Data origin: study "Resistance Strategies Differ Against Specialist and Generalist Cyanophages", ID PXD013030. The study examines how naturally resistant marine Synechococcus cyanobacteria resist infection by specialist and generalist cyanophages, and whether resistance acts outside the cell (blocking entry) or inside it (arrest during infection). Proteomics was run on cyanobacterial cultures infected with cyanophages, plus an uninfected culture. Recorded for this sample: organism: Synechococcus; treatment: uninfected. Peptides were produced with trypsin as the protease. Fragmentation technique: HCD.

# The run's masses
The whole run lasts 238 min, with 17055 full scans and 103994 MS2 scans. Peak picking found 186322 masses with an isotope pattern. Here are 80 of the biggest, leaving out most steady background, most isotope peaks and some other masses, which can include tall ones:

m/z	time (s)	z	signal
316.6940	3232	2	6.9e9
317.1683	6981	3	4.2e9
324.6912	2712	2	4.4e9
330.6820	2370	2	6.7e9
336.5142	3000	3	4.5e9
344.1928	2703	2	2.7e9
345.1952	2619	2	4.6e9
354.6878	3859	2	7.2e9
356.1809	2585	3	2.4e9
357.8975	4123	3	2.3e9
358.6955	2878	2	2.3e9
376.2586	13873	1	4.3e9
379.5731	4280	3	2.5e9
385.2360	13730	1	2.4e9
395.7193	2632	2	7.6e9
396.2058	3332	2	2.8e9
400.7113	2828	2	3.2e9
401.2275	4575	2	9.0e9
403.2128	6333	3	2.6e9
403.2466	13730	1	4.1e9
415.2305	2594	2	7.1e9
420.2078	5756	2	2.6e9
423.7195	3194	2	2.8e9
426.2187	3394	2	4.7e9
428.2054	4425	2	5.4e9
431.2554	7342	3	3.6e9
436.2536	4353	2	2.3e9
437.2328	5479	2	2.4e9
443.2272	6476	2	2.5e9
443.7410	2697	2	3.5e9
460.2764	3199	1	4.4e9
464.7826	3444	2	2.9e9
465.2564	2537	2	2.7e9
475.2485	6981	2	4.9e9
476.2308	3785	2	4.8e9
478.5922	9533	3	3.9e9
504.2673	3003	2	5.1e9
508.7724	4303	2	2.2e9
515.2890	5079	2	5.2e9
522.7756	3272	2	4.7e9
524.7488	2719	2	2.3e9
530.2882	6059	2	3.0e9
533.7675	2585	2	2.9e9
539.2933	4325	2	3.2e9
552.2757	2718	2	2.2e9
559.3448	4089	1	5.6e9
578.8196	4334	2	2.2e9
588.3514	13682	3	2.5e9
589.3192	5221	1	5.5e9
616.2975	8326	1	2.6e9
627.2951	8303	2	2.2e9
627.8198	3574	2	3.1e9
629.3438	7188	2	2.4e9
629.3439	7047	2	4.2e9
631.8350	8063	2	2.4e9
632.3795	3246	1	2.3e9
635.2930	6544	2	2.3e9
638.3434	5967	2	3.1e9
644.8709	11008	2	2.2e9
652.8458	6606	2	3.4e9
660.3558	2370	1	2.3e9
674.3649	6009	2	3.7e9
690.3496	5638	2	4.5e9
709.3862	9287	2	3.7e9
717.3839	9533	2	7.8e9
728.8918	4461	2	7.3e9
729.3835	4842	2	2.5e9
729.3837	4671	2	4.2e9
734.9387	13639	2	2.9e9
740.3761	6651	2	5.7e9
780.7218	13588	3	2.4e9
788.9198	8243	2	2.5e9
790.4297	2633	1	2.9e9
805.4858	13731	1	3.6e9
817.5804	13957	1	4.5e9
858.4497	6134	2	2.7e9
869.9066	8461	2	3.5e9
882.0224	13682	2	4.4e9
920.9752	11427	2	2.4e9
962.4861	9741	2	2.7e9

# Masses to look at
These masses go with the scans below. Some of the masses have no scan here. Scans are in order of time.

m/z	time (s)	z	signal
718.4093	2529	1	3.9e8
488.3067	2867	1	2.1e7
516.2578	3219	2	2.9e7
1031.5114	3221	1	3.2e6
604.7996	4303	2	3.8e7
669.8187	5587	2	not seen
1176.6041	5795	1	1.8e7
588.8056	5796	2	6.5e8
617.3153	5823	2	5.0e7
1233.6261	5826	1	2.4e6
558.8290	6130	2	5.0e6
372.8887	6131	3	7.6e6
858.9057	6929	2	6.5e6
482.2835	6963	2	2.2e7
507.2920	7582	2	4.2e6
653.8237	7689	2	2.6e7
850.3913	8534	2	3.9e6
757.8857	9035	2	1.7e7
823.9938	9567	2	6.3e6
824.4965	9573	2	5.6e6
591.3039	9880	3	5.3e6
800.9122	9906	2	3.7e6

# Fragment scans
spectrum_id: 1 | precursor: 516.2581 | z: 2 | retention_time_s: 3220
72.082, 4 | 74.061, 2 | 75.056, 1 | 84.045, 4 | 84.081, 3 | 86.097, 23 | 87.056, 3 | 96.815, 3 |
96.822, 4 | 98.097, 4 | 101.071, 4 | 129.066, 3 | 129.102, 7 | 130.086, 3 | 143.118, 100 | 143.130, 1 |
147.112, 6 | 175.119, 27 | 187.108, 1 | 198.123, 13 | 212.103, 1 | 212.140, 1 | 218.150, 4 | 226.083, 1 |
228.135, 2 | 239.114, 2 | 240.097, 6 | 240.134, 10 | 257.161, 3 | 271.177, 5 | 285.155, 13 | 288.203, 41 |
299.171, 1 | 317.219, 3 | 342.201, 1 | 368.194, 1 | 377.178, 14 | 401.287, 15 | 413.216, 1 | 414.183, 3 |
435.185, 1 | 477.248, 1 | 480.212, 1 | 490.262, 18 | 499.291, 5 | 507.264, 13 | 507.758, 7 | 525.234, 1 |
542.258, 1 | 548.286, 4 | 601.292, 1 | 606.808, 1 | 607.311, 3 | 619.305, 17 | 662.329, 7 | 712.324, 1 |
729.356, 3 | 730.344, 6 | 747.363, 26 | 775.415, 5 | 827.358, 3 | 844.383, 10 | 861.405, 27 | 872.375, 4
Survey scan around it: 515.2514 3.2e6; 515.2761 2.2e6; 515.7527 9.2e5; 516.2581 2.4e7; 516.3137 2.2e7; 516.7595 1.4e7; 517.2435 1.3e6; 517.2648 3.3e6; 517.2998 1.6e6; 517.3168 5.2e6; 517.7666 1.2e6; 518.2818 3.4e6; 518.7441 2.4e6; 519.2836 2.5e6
Best candidate: [+57.0215]-LNQELSDR
Assignment confidence: 0.85
Not ruled out: -
Labelled peaks: {"143.118": "a1", "175.119": "y1", "861.405": "y7", "747.363": "y6", "86.097": "Imm-L/I", "490.262": "y4", "619.305": "y5", "377.178": "y3", "285.155": "b2", "844.383": "y7-NH3", "84.045": "Imm-E-H2O", "101.071": "Imm-Q", "729.356": "y6-H2O", "87.056": "Imm-N", "257.161": "a2", "413.216": "b3", "601.292": "y5-H2O", "525.234": "b4-NH3", "542.258": "b4"}

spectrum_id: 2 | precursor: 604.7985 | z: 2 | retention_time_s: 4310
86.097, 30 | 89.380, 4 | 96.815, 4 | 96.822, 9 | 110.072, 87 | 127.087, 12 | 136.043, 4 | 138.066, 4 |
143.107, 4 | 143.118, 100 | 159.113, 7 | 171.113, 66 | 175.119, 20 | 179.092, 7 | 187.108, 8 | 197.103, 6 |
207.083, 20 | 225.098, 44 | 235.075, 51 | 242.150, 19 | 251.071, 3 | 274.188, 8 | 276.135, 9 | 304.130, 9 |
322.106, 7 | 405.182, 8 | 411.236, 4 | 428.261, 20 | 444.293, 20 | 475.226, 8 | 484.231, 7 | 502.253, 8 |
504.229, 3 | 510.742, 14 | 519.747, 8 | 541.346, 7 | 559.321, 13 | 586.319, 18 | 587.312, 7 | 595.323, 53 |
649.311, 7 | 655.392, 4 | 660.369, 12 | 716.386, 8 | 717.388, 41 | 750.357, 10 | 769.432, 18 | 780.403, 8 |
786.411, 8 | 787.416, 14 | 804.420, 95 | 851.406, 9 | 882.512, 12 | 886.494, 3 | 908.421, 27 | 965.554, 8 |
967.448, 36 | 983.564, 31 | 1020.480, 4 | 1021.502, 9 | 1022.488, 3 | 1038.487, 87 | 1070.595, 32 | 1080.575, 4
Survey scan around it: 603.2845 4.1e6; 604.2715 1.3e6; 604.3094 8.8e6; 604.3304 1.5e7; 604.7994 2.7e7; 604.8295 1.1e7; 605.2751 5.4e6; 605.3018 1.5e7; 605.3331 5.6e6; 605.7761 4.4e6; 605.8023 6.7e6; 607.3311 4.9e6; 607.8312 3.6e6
Best candidate: AVAM[+31.9898]SGTDGLVR
Assignment confidence: 0.90
Not ruled out: -
Labelled peaks: {"143.118": "a2", "804.420": "y8", "1038.487": "y10", "171.113": "b2", "235.075": "int(AM[+31.9898])", "717.388": "y7", "967.448": "y9", "86.097": "Imm-L/I", "444.293": "y4", "175.119": "y1", "242.150": "b3", "510.742": "y10-H2O++", "559.321": "y5", "660.369": "y6", "274.188": "y2", "475.226": "y9-H2O++", "405.182": "b4", "786.411": "y8-H2O", "519.747": "y10++", "322.106": "int(AM[+31.9898]S)", "484.231": "y9++", "1020.480": "y10-H2O", "251.071": "int(M[+31.9898]S)"}

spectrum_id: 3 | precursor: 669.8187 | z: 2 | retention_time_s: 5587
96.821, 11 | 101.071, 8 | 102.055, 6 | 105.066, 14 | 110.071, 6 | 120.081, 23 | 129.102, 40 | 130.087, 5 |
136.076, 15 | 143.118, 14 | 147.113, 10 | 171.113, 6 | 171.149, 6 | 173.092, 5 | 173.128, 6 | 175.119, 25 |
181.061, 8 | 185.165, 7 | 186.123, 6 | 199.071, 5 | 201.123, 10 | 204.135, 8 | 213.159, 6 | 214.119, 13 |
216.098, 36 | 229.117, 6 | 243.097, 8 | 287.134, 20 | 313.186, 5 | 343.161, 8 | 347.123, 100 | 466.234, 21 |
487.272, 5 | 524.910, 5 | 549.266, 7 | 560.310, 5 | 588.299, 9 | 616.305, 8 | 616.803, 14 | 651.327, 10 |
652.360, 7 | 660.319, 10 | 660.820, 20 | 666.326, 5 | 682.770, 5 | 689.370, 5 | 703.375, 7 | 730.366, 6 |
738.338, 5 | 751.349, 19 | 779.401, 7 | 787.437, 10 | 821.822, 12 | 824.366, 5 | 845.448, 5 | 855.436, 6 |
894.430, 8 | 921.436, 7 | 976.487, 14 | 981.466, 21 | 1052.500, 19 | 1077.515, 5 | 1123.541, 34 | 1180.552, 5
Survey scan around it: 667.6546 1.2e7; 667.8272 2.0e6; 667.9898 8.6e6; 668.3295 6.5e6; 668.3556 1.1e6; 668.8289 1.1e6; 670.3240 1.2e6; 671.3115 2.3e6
Best candidate: SQAASDLM[+31.9898]QSIR
Assignment confidence: 0.85
Not ruled out: -
Labelled peaks: {"216.098": "b2", "1123.541": "y10", "175.119": "y1", "981.466": "y8", "660.820": "precursor-H2O++", "287.134": "b3", "1052.500": "y9", "894.430": "y7", "101.071": "Imm-Q", "779.401": "y6", "666.326": "y5", "199.071": "b2-NH3"}

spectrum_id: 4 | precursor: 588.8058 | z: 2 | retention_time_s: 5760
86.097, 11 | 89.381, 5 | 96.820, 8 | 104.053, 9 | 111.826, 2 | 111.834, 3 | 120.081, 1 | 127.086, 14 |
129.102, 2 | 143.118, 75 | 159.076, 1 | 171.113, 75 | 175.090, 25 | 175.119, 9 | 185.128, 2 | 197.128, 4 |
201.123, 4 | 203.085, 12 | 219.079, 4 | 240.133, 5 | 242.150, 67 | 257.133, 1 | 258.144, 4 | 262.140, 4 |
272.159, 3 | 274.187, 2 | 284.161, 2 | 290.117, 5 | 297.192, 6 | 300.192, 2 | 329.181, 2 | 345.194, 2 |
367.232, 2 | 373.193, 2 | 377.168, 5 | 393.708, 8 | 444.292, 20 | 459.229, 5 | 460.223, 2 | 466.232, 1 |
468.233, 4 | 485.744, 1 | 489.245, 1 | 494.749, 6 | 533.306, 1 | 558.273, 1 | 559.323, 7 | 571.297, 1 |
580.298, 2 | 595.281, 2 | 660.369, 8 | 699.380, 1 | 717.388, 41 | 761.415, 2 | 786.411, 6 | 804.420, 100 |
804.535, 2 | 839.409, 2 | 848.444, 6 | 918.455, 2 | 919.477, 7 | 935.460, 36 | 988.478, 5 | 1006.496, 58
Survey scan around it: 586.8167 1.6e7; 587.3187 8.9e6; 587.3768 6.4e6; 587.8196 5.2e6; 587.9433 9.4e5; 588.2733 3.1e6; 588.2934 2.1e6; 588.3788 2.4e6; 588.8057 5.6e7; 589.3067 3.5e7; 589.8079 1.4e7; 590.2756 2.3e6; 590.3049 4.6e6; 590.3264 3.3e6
Against scan 2, the neutral mass is about 31.99 Da lighter. Recurring here: that scan's b3, y1, y2, y4, y5, y6, y7 and y8. Moved by the same mass, divided by the ion's charge: that scan's b4 to 373.193, y9 to 935.460, y9++ to 468.233, y10 to 1006.496.
Best candidate: AVAMSGTDGLVR
Assignment confidence: 0.99
Not ruled out: -
Labelled peaks: {"804.420": "y8", "171.113": "b2", "143.118": "a2", "242.150": "b3", "1006.496": "y10", "717.388": "y7", "935.460": "y9", "175.090": "int(AM-CO)", "444.292": "y4", "203.085": "int(AM)", "86.097": "Imm-L/I", "175.119": "y1", "104.053": "Imm-M", "393.708": "y8-H2O++", "660.369": "y6", "559.323": "y5", "494.749": "y10-H2O++", "786.411": "y8-H2O", "459.229": "y9-H2O++", "988.478": "y10-H2O", "290.117": "int(AMS)", "219.079": "int(MS)", "468.233": "y9++", "274.187": "y2", "460.223": "b5", "373.193": "b4", "345.194": "a4", "699.380": "y7-H2O", "159.076": "int(GT)"}

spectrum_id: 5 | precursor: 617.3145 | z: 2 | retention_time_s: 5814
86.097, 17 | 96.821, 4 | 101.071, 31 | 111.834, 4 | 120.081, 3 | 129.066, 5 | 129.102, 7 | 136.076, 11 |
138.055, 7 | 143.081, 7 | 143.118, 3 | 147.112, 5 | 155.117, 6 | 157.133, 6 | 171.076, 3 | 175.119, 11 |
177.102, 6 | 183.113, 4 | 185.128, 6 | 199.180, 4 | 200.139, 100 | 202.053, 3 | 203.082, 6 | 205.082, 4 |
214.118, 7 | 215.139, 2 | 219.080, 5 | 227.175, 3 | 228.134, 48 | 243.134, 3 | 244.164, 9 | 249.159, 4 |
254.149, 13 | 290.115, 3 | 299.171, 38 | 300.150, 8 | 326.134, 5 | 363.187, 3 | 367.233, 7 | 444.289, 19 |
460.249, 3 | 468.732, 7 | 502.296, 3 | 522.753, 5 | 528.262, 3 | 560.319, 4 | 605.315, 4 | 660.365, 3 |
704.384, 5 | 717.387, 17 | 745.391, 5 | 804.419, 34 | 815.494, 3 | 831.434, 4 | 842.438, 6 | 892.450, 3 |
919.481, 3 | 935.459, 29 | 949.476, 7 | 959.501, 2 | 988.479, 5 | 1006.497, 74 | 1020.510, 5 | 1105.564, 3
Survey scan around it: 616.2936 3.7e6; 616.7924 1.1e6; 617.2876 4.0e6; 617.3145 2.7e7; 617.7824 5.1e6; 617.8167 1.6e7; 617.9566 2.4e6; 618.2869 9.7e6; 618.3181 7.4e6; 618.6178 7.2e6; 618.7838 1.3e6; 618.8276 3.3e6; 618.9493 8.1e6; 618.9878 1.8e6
Relative to scan 4, the neutral mass is about 57.02 Da heavier. The peaks in common include that scan's y1, y4, y6, y7, y8, y9 and y10. Moved by the same mass: that scan's b2 to 228.134, b3 to 299.171.
Best candidate: [+57.0215]-AVAMSGTDGLVR
Assignment confidence: 0.85
Not ruled out: -
Labelled peaks: {"200.139": "a2", "1006.497": "y10", "228.134": "b2", "299.171": "b3", "804.419": "y8", "101.071": "a1", "935.459": "y9", "444.289": "y4", "717.387": "y7", "86.097": "Imm-L/I", "175.119": "y1", "219.080": "int(MS)", "129.066": "b1", "988.479": "y10-H2O", "660.365": "y6", "290.115": "int(AMS)", "1105.564": "y11"}

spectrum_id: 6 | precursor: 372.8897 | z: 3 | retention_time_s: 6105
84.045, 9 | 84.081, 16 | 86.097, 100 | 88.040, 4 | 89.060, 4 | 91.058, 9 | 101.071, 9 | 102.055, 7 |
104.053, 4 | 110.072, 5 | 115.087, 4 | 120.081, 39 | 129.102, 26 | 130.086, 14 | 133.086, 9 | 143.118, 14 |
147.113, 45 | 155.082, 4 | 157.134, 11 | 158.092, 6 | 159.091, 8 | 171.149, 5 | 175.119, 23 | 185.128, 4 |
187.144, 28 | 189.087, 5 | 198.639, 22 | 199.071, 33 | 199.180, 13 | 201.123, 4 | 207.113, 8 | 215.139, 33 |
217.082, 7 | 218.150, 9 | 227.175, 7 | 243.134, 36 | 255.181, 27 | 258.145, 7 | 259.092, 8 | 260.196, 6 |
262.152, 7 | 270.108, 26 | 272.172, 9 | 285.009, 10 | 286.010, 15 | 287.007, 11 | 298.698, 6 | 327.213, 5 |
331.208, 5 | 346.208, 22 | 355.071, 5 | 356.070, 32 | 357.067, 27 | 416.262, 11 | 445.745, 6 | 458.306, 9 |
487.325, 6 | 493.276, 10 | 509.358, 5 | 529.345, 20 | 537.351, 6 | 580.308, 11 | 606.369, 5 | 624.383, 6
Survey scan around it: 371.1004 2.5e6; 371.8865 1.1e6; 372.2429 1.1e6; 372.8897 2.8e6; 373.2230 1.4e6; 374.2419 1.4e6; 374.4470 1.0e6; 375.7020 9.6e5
Best candidate: LRGPLSFGAAK
Assignment confidence: 0.99
Not ruled out: -
Labelled peaks: {"86.097": "Imm-L/I", "147.113": "y1", "120.081": "Imm-F", "129.102": "y1-H2O", "346.208": "y4", "84.081": "Imm-K-NH3", "130.086": "y1-NH3", "580.308": "y6", "493.276": "y5", "218.150": "y2", "537.351": "b5", "624.383": "b6", "327.213": "b3", "509.358": "a5", "606.369": "b6-H2O", "201.123": "y2-NH3"}

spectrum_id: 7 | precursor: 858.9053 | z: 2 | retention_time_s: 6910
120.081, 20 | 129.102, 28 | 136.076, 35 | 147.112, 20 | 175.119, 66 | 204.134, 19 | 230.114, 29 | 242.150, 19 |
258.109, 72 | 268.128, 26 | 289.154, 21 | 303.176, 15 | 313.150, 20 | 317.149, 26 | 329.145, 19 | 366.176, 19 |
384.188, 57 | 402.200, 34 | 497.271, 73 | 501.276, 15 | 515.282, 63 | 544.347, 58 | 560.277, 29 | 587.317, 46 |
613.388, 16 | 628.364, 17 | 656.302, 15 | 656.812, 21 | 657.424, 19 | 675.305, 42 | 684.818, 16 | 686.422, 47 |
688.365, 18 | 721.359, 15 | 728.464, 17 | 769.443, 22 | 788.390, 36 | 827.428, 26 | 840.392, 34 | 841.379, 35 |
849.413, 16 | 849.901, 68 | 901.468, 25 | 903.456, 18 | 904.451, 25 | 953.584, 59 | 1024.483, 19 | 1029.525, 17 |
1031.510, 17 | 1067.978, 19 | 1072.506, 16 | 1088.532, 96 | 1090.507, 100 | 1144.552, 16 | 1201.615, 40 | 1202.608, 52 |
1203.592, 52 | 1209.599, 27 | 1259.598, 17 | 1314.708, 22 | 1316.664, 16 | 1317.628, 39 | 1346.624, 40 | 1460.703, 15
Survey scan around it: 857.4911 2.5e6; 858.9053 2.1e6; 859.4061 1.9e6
Best candidate: QEISDDQLLDQEQR
Assignment confidence: 0.99
Not ruled out: -
Labelled peaks: {"258.109": "b2", "849.901": "precursor-H2O++", "175.119": "y1", "675.305": "y5", "1346.624": "y11", "788.390": "y6", "230.114": "a2", "560.277": "y4", "901.468": "y7", "1024.483": "b9-H2O", "1029.525": "y8", "1259.598": "y10", "1144.552": "y9", "721.359": "y12-H2O++", "303.176": "y2"}
Likely interfering peptide: SAATALIGQTNTPASGGAK, charge 2, m/z 858.45; its peaks: y1 147.112, b5 402.200, b6 515.282, y7 587.317, b7 628.364, y8 688.365, y10 903.456, y11 1031.510, y12 1088.532, y13 1201.615, y14 1314.708

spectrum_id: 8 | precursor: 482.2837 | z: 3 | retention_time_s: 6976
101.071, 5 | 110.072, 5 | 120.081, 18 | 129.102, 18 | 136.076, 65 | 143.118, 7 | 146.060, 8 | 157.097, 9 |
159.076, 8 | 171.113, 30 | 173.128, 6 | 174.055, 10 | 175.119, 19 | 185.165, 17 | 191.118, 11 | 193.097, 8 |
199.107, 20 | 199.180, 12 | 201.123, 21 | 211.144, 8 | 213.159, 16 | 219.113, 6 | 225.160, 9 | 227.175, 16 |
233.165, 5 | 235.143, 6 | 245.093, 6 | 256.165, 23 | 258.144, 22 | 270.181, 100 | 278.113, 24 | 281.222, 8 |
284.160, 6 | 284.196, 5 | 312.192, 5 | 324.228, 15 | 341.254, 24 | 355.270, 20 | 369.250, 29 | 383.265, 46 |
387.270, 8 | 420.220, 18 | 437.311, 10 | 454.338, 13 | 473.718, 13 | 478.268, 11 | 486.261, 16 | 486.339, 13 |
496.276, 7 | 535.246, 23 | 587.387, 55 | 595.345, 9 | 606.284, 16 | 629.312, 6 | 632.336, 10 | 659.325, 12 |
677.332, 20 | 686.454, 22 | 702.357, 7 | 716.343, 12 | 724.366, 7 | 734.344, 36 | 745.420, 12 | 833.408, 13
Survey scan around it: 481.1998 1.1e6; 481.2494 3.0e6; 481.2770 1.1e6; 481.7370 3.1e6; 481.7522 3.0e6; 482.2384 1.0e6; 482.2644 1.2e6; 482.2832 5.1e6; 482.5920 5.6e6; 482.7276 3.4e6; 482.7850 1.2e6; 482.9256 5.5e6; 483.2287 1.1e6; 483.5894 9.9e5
Best candidate: unidentified

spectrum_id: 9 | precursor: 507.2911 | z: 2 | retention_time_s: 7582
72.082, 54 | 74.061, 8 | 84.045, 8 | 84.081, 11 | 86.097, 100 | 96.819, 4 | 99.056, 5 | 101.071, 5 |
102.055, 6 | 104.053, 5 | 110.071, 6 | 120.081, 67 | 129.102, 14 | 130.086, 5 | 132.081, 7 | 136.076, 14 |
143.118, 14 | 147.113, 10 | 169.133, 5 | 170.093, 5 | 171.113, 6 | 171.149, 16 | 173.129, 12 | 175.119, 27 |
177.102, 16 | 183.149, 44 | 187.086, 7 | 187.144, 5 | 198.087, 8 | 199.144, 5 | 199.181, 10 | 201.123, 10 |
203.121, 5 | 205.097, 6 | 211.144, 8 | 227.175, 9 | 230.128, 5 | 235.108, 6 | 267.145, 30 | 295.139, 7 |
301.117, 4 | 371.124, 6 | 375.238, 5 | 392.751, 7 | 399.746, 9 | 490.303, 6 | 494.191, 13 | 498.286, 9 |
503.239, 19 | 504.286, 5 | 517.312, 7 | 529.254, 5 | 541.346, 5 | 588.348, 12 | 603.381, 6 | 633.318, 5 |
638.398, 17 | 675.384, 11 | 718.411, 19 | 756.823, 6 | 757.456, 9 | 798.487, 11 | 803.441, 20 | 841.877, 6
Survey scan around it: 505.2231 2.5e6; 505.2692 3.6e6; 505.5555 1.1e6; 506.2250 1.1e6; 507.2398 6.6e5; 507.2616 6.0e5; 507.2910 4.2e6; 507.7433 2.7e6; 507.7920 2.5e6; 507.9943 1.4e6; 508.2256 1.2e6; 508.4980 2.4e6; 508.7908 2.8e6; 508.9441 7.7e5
Best candidate: QSPLAALASR
Assignment confidence: 0.90
Not ruled out: -
Labelled peaks: {"86.097": "Imm-L/I", "175.119": "y1", "588.348": "y6", "798.487": "y8", "399.746": "y8++", "498.286": "precursor-H2O++", "198.087": "b2-H2O", "84.045": "Imm-Q-NH3", "295.139": "b3-H2O", "517.312": "y5", "101.071": "a1"}

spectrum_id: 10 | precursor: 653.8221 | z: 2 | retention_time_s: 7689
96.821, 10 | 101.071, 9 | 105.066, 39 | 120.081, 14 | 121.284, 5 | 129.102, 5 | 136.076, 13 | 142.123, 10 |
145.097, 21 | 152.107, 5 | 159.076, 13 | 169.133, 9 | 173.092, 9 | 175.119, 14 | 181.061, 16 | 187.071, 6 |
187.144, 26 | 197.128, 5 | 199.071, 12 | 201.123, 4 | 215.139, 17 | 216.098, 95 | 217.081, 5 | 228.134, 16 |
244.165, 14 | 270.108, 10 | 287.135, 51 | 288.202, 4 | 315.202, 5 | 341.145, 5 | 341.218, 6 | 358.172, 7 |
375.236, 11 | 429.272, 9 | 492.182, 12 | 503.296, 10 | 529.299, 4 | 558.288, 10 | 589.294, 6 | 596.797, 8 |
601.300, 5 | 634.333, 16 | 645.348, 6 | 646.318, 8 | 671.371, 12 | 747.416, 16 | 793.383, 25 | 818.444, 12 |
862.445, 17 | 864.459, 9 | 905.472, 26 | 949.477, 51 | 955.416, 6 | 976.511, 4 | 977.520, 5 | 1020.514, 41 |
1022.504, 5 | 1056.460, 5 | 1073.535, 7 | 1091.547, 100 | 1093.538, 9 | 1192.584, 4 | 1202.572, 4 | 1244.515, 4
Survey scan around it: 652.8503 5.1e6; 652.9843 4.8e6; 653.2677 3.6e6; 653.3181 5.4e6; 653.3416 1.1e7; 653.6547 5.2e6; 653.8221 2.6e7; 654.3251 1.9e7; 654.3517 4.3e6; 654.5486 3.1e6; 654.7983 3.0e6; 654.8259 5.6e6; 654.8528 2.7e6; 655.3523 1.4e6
Relative to scan 3, this peptide measures about 31.99 Da lighter. Shared peaks include scan 3's b2, b3 and y1. Moved by the same mass: scan 3's y5 to 634.333, y6 to 747.416, y7 to 862.445, y8 to 949.477, y9 to 1020.514.
Best candidate: SQAASDLMQSIR
Assignment confidence: 0.99
Not ruled out: -
Labelled peaks: {"1091.547": "y10", "216.098": "b2", "287.135": "b3", "949.477": "y8", "1020.514": "y9", "862.445": "y7", "747.416": "y6", "634.333": "y5", "175.119": "y1", "159.076": "int(AS)", "199.071": "b2-NH3", "375.236": "y3", "270.108": "b3-NH3", "503.296": "y4", "101.071": "Imm-Q", "1073.535": "y10-H2O", "358.172": "b4", "341.145": "b4-NH3", "601.300": "y11-H2O++", "201.123": "int(SI)", "288.202": "y2"}

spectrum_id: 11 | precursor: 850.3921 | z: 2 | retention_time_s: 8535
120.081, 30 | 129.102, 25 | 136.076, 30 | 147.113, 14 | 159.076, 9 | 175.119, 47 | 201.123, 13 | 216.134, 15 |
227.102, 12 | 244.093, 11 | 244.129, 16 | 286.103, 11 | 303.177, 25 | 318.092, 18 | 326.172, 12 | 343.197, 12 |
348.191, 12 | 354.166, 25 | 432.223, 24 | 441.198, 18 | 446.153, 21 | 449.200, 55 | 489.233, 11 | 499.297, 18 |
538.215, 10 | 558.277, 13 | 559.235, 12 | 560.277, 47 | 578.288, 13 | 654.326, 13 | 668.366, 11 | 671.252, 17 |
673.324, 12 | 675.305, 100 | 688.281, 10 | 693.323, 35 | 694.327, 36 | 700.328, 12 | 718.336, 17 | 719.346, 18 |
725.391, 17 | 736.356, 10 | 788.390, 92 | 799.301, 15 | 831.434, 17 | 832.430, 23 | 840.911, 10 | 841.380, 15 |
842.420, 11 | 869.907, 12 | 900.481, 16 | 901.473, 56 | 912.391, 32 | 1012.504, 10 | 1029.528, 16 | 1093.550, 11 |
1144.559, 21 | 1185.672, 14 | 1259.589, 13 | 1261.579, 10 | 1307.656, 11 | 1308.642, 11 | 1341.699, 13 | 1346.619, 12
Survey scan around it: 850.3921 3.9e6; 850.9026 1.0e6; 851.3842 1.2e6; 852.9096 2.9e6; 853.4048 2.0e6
Compared with scan 7, this peptide measures about 17.03 Da lighter. Shared peaks include scan 7's y4, y5, y6, y7, y8, y9, y10 and y11.
Best candidate: [-17.0265]-QEISDDQLLDQEQR
Assignment confidence: 0.99
Not ruled out: -
Labelled peaks: {"675.305": "y5", "788.390": "y6", "901.473": "y7", "175.119": "y1", "560.277": "y4", "912.391": "b8", "354.166": "b3", "303.177": "y2", "432.223": "y3", "446.153": "int(SDDQ)", "1144.559": "y9", "441.198": "b4", "318.092": "int(SDD)", "671.252": "b6", "1029.528": "y8", "841.380": "precursor-H2O++", "201.123": "int(IS)", "1259.589": "y10", "326.172": "a3", "1346.619": "y11", "244.093": "int(DQ)", "1012.504": "y8-NH3", "538.215": "b5-H2O"}

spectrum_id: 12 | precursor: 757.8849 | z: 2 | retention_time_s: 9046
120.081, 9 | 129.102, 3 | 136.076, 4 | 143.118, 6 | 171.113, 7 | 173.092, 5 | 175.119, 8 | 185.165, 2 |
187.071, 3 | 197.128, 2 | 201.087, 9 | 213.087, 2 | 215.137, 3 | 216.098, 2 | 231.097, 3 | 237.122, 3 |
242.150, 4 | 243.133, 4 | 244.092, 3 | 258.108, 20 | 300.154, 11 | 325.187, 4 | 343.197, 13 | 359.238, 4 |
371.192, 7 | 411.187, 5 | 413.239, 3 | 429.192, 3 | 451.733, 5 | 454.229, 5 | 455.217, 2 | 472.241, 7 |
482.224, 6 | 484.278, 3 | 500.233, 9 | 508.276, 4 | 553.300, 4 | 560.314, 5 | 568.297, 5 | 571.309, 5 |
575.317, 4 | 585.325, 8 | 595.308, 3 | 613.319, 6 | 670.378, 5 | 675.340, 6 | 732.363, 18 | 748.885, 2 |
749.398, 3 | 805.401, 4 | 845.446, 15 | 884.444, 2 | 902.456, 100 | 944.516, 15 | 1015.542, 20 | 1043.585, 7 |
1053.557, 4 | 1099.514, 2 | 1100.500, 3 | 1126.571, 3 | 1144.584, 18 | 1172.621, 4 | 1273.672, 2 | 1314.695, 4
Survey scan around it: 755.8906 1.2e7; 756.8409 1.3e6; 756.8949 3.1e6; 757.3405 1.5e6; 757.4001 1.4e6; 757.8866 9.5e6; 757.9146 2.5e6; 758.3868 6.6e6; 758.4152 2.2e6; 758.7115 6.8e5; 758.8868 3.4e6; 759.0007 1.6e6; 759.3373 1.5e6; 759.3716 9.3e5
Best candidate: AEGLELPTETDALR
Assignment confidence: 0.99
Not ruled out: -
Labelled peaks: {"902.456": "y8", "258.108": "b3", "1015.542": "y9", "1144.584": "y10", "343.197": "a4", "300.154": "int(EGL)", "201.087": "b2", "500.233": "b5", "175.119": "y1", "585.325": "a6", "171.113": "int(GL)", "472.241": "a5", "371.192": "b4", "613.319": "b6", "143.118": "int(GL-CO)", "482.224": "b5-H2O", "451.733": "y8++", "173.092": "a2", "1314.695": "y12", "805.401": "y7", "359.238": "y3", "575.317": "y5", "243.133": "int(LE)", "508.276": "y9++", "413.239": "int(GLEL)", "215.137": "int(LE-CO)", "595.308": "b6-H2O", "187.071": "int(EG)", "1126.571": "y10-H2O", "231.097": "int(TE)", "213.087": "int(TE-H2O)", "748.885": "precursor-H2O++", "884.444": "y8-H2O"}

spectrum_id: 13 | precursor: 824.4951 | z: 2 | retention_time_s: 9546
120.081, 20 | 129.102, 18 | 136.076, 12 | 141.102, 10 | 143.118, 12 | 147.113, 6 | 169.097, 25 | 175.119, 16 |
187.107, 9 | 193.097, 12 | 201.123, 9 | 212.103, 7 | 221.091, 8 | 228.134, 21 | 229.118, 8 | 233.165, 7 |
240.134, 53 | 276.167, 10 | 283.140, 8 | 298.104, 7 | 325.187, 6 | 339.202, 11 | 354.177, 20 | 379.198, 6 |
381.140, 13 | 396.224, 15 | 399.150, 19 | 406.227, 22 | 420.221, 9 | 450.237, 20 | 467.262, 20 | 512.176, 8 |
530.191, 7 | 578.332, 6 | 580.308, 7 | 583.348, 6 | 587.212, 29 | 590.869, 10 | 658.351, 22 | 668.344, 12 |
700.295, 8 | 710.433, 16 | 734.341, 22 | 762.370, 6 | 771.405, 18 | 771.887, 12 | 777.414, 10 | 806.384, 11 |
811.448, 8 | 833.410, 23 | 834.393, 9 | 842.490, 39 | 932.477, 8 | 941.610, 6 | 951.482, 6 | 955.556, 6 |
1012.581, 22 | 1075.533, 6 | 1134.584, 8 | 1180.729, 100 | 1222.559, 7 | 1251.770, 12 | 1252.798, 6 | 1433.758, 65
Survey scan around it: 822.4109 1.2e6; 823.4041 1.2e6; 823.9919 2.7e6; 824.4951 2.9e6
Best candidate: INPAAPAAVPITAITVK as its M+1 isotope
Assignment confidence: 0.85
Not ruled out: -
Labelled peaks: {"1180.729": "y12", "240.134": "int(PAA)", "228.134": "b2", "450.237": "b5-NH3", "467.262": "b5", "354.177": "int(NPAA)", "129.102": "y1-H2O", "710.433": "y15++", "396.224": "b4", "1251.770": "y13", "339.202": "int(PAAV)", "590.869": "y12++", "283.140": "int(NPA)", "325.187": "b3", "941.610": "y9", "379.198": "b4-NH3", "147.113": "y1"}

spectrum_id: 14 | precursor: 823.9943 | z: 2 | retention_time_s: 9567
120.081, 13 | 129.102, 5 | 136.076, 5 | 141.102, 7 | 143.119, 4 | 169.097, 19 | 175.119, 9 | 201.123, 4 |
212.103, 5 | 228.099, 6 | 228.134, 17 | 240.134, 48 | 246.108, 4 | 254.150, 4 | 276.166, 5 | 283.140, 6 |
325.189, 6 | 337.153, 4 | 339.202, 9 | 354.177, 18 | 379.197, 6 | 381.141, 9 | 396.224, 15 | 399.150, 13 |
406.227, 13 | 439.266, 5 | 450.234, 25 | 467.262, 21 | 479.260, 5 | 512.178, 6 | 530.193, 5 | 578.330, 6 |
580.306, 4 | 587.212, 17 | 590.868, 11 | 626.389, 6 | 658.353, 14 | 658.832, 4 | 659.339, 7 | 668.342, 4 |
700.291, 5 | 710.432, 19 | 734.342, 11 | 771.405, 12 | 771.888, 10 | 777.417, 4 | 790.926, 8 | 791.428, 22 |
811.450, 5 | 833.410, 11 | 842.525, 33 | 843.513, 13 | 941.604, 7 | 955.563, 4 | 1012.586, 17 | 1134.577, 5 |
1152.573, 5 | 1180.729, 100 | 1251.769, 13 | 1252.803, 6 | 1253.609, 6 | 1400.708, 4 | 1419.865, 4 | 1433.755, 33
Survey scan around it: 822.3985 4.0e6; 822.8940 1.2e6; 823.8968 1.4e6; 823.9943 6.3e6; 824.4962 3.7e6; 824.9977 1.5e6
Best candidate: INPAAPAAVPITAITVK
Assignment confidence: 0.90
Not ruled out: -
Labelled peaks: {"1180.729": "y12", "240.134": "int(PAA)", "450.234": "b5-NH3", "467.262": "b5", "710.432": "y15++", "354.177": "int(NPAA)", "228.134": "b2", "396.224": "b4", "1251.769": "y13", "590.868": "y12++", "339.202": "int(PAAV)", "941.604": "y9", "283.140": "int(NPA)", "379.197": "b4-NH3", "325.189": "b3", "626.389": "y13++", "439.266": "a5", "479.260": "int(PAAPAA)", "129.102": "y1-H2O", "1419.865": "y15"}

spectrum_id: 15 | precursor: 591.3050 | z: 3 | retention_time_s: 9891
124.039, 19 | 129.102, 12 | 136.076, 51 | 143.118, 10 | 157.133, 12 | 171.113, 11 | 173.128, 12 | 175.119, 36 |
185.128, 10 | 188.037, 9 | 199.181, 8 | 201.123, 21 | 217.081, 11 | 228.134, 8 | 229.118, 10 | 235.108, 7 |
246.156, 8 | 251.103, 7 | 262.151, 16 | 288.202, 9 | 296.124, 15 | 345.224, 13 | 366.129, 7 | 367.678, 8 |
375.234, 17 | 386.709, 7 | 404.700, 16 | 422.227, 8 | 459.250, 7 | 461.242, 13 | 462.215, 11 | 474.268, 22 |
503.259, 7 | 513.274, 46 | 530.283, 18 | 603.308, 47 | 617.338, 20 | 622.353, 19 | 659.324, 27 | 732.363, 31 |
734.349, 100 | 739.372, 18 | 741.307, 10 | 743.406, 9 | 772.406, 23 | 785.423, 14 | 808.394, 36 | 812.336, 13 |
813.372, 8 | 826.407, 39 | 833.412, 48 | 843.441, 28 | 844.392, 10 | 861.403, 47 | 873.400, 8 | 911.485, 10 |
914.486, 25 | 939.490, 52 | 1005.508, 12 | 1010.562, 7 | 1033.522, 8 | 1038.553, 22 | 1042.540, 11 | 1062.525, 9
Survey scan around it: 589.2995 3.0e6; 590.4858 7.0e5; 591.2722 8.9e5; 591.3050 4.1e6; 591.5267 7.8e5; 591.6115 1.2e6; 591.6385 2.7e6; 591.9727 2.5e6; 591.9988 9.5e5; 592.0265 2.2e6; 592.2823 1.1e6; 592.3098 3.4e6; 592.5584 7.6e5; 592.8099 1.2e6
Best candidate: RENLPESLVMEEVAR
Assignment confidence: 0.99
Not ruled out: -
Labelled peaks: {"734.349": "y6", "939.490": "b8", "833.412": "y7", "603.308": "y5", "513.274": "b4", "826.407": "b7", "808.394": "y14++", "175.119": "y1", "1038.553": "b9", "474.268": "y4", "201.123": "int(SL)", "739.372": "b6", "404.700": "b7-H2O++", "461.242": "b8-H2O++", "345.224": "y3", "173.128": "int(SL-CO)", "217.081": "int(ES)", "171.113": "int(VA)", "229.118": "int(EV)", "143.118": "int(VA-CO)", "246.156": "y2", "1033.522": "y9", "228.134": "int(NL)", "367.678": "y6++", "1010.562": "a9"}
Likely interfering peptide: YSDFVEAVEDNQISR, charge 3, m/z 591.28; its peaks: b2 251.103, y2 262.151, b3 366.129, y3 375.234, y5 617.338, y6 732.363, b6 741.307, y7 861.403

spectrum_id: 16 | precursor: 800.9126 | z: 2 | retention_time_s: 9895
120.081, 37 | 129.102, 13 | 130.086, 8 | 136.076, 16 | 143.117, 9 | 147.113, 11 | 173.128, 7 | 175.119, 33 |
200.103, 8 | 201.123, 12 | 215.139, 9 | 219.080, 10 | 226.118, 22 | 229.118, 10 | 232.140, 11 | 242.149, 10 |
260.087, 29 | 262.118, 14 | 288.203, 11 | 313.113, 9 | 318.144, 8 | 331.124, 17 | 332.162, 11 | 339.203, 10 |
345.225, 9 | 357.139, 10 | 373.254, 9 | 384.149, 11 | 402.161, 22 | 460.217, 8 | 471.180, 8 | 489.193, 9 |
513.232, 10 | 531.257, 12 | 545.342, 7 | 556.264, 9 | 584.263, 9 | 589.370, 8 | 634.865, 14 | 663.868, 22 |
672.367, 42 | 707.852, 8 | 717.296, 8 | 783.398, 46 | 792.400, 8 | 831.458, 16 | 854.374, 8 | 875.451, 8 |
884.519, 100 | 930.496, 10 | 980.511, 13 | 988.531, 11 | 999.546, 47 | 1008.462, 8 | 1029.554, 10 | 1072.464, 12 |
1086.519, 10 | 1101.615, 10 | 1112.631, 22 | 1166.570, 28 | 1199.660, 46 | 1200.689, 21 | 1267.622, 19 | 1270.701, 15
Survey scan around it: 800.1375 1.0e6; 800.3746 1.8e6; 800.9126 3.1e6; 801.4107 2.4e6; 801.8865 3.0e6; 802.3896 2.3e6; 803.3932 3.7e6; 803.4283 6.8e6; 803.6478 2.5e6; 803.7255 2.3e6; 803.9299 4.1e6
Best candidate: SGDAASLDPELTVLGR
Assignment confidence: 0.99
Not ruled out: -
Labelled peaks: {"884.519": "y8", "999.546": "y9", "1199.660": "y11", "175.119": "y1", "260.087": "b3", "402.161": "b5", "1112.631": "y10", "331.124": "b4", "1270.701": "y12", "201.123": "int(SL)", "384.149": "b5-H2O", "232.140": "y2", "229.118": "int(LD)", "584.263": "b7-H2O", "489.193": "b6", "345.225": "y3", "215.139": "int(LT)", "313.113": "b4-H2O", "471.180": "b6-H2O", "792.400": "precursor-NH3++", "545.342": "y5", "173.128": "int(SL-CO)"}

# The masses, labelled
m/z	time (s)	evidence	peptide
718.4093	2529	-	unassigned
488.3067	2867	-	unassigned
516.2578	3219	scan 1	[+57.0215]-LNQELSDR
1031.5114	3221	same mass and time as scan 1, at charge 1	[+57.0215]-LNQELSDR
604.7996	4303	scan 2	AVAM[+31.9898]SGTDGLVR
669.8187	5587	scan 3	SQAASDLM[+31.9898]QSIR
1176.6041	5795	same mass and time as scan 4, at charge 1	AVAMSGTDGLVR
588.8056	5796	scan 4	AVAMSGTDGLVR
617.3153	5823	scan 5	[+57.0215]-AVAMSGTDGLVR
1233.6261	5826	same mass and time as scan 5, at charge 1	[+57.0215]-AVAMSGTDGLVR
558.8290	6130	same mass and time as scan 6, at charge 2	LRGPLSFGAAK
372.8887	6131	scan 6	LRGPLSFGAAK
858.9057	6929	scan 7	QEISDDQLLDQEQR
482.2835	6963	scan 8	unassigned
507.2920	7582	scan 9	QSPLAALASR
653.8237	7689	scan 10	SQAASDLMQSIR
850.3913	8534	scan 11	[-17.0265]-QEISDDQLLDQEQR
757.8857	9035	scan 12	AEGLELPTETDALR
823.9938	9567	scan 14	INPAAPAAVPITAITVK
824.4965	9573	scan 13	INPAAPAAVPITAITVK as its M+1 isotope
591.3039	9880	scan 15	RENLPESLVMEEVAR
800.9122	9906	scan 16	SGDAASLDPELTVLGR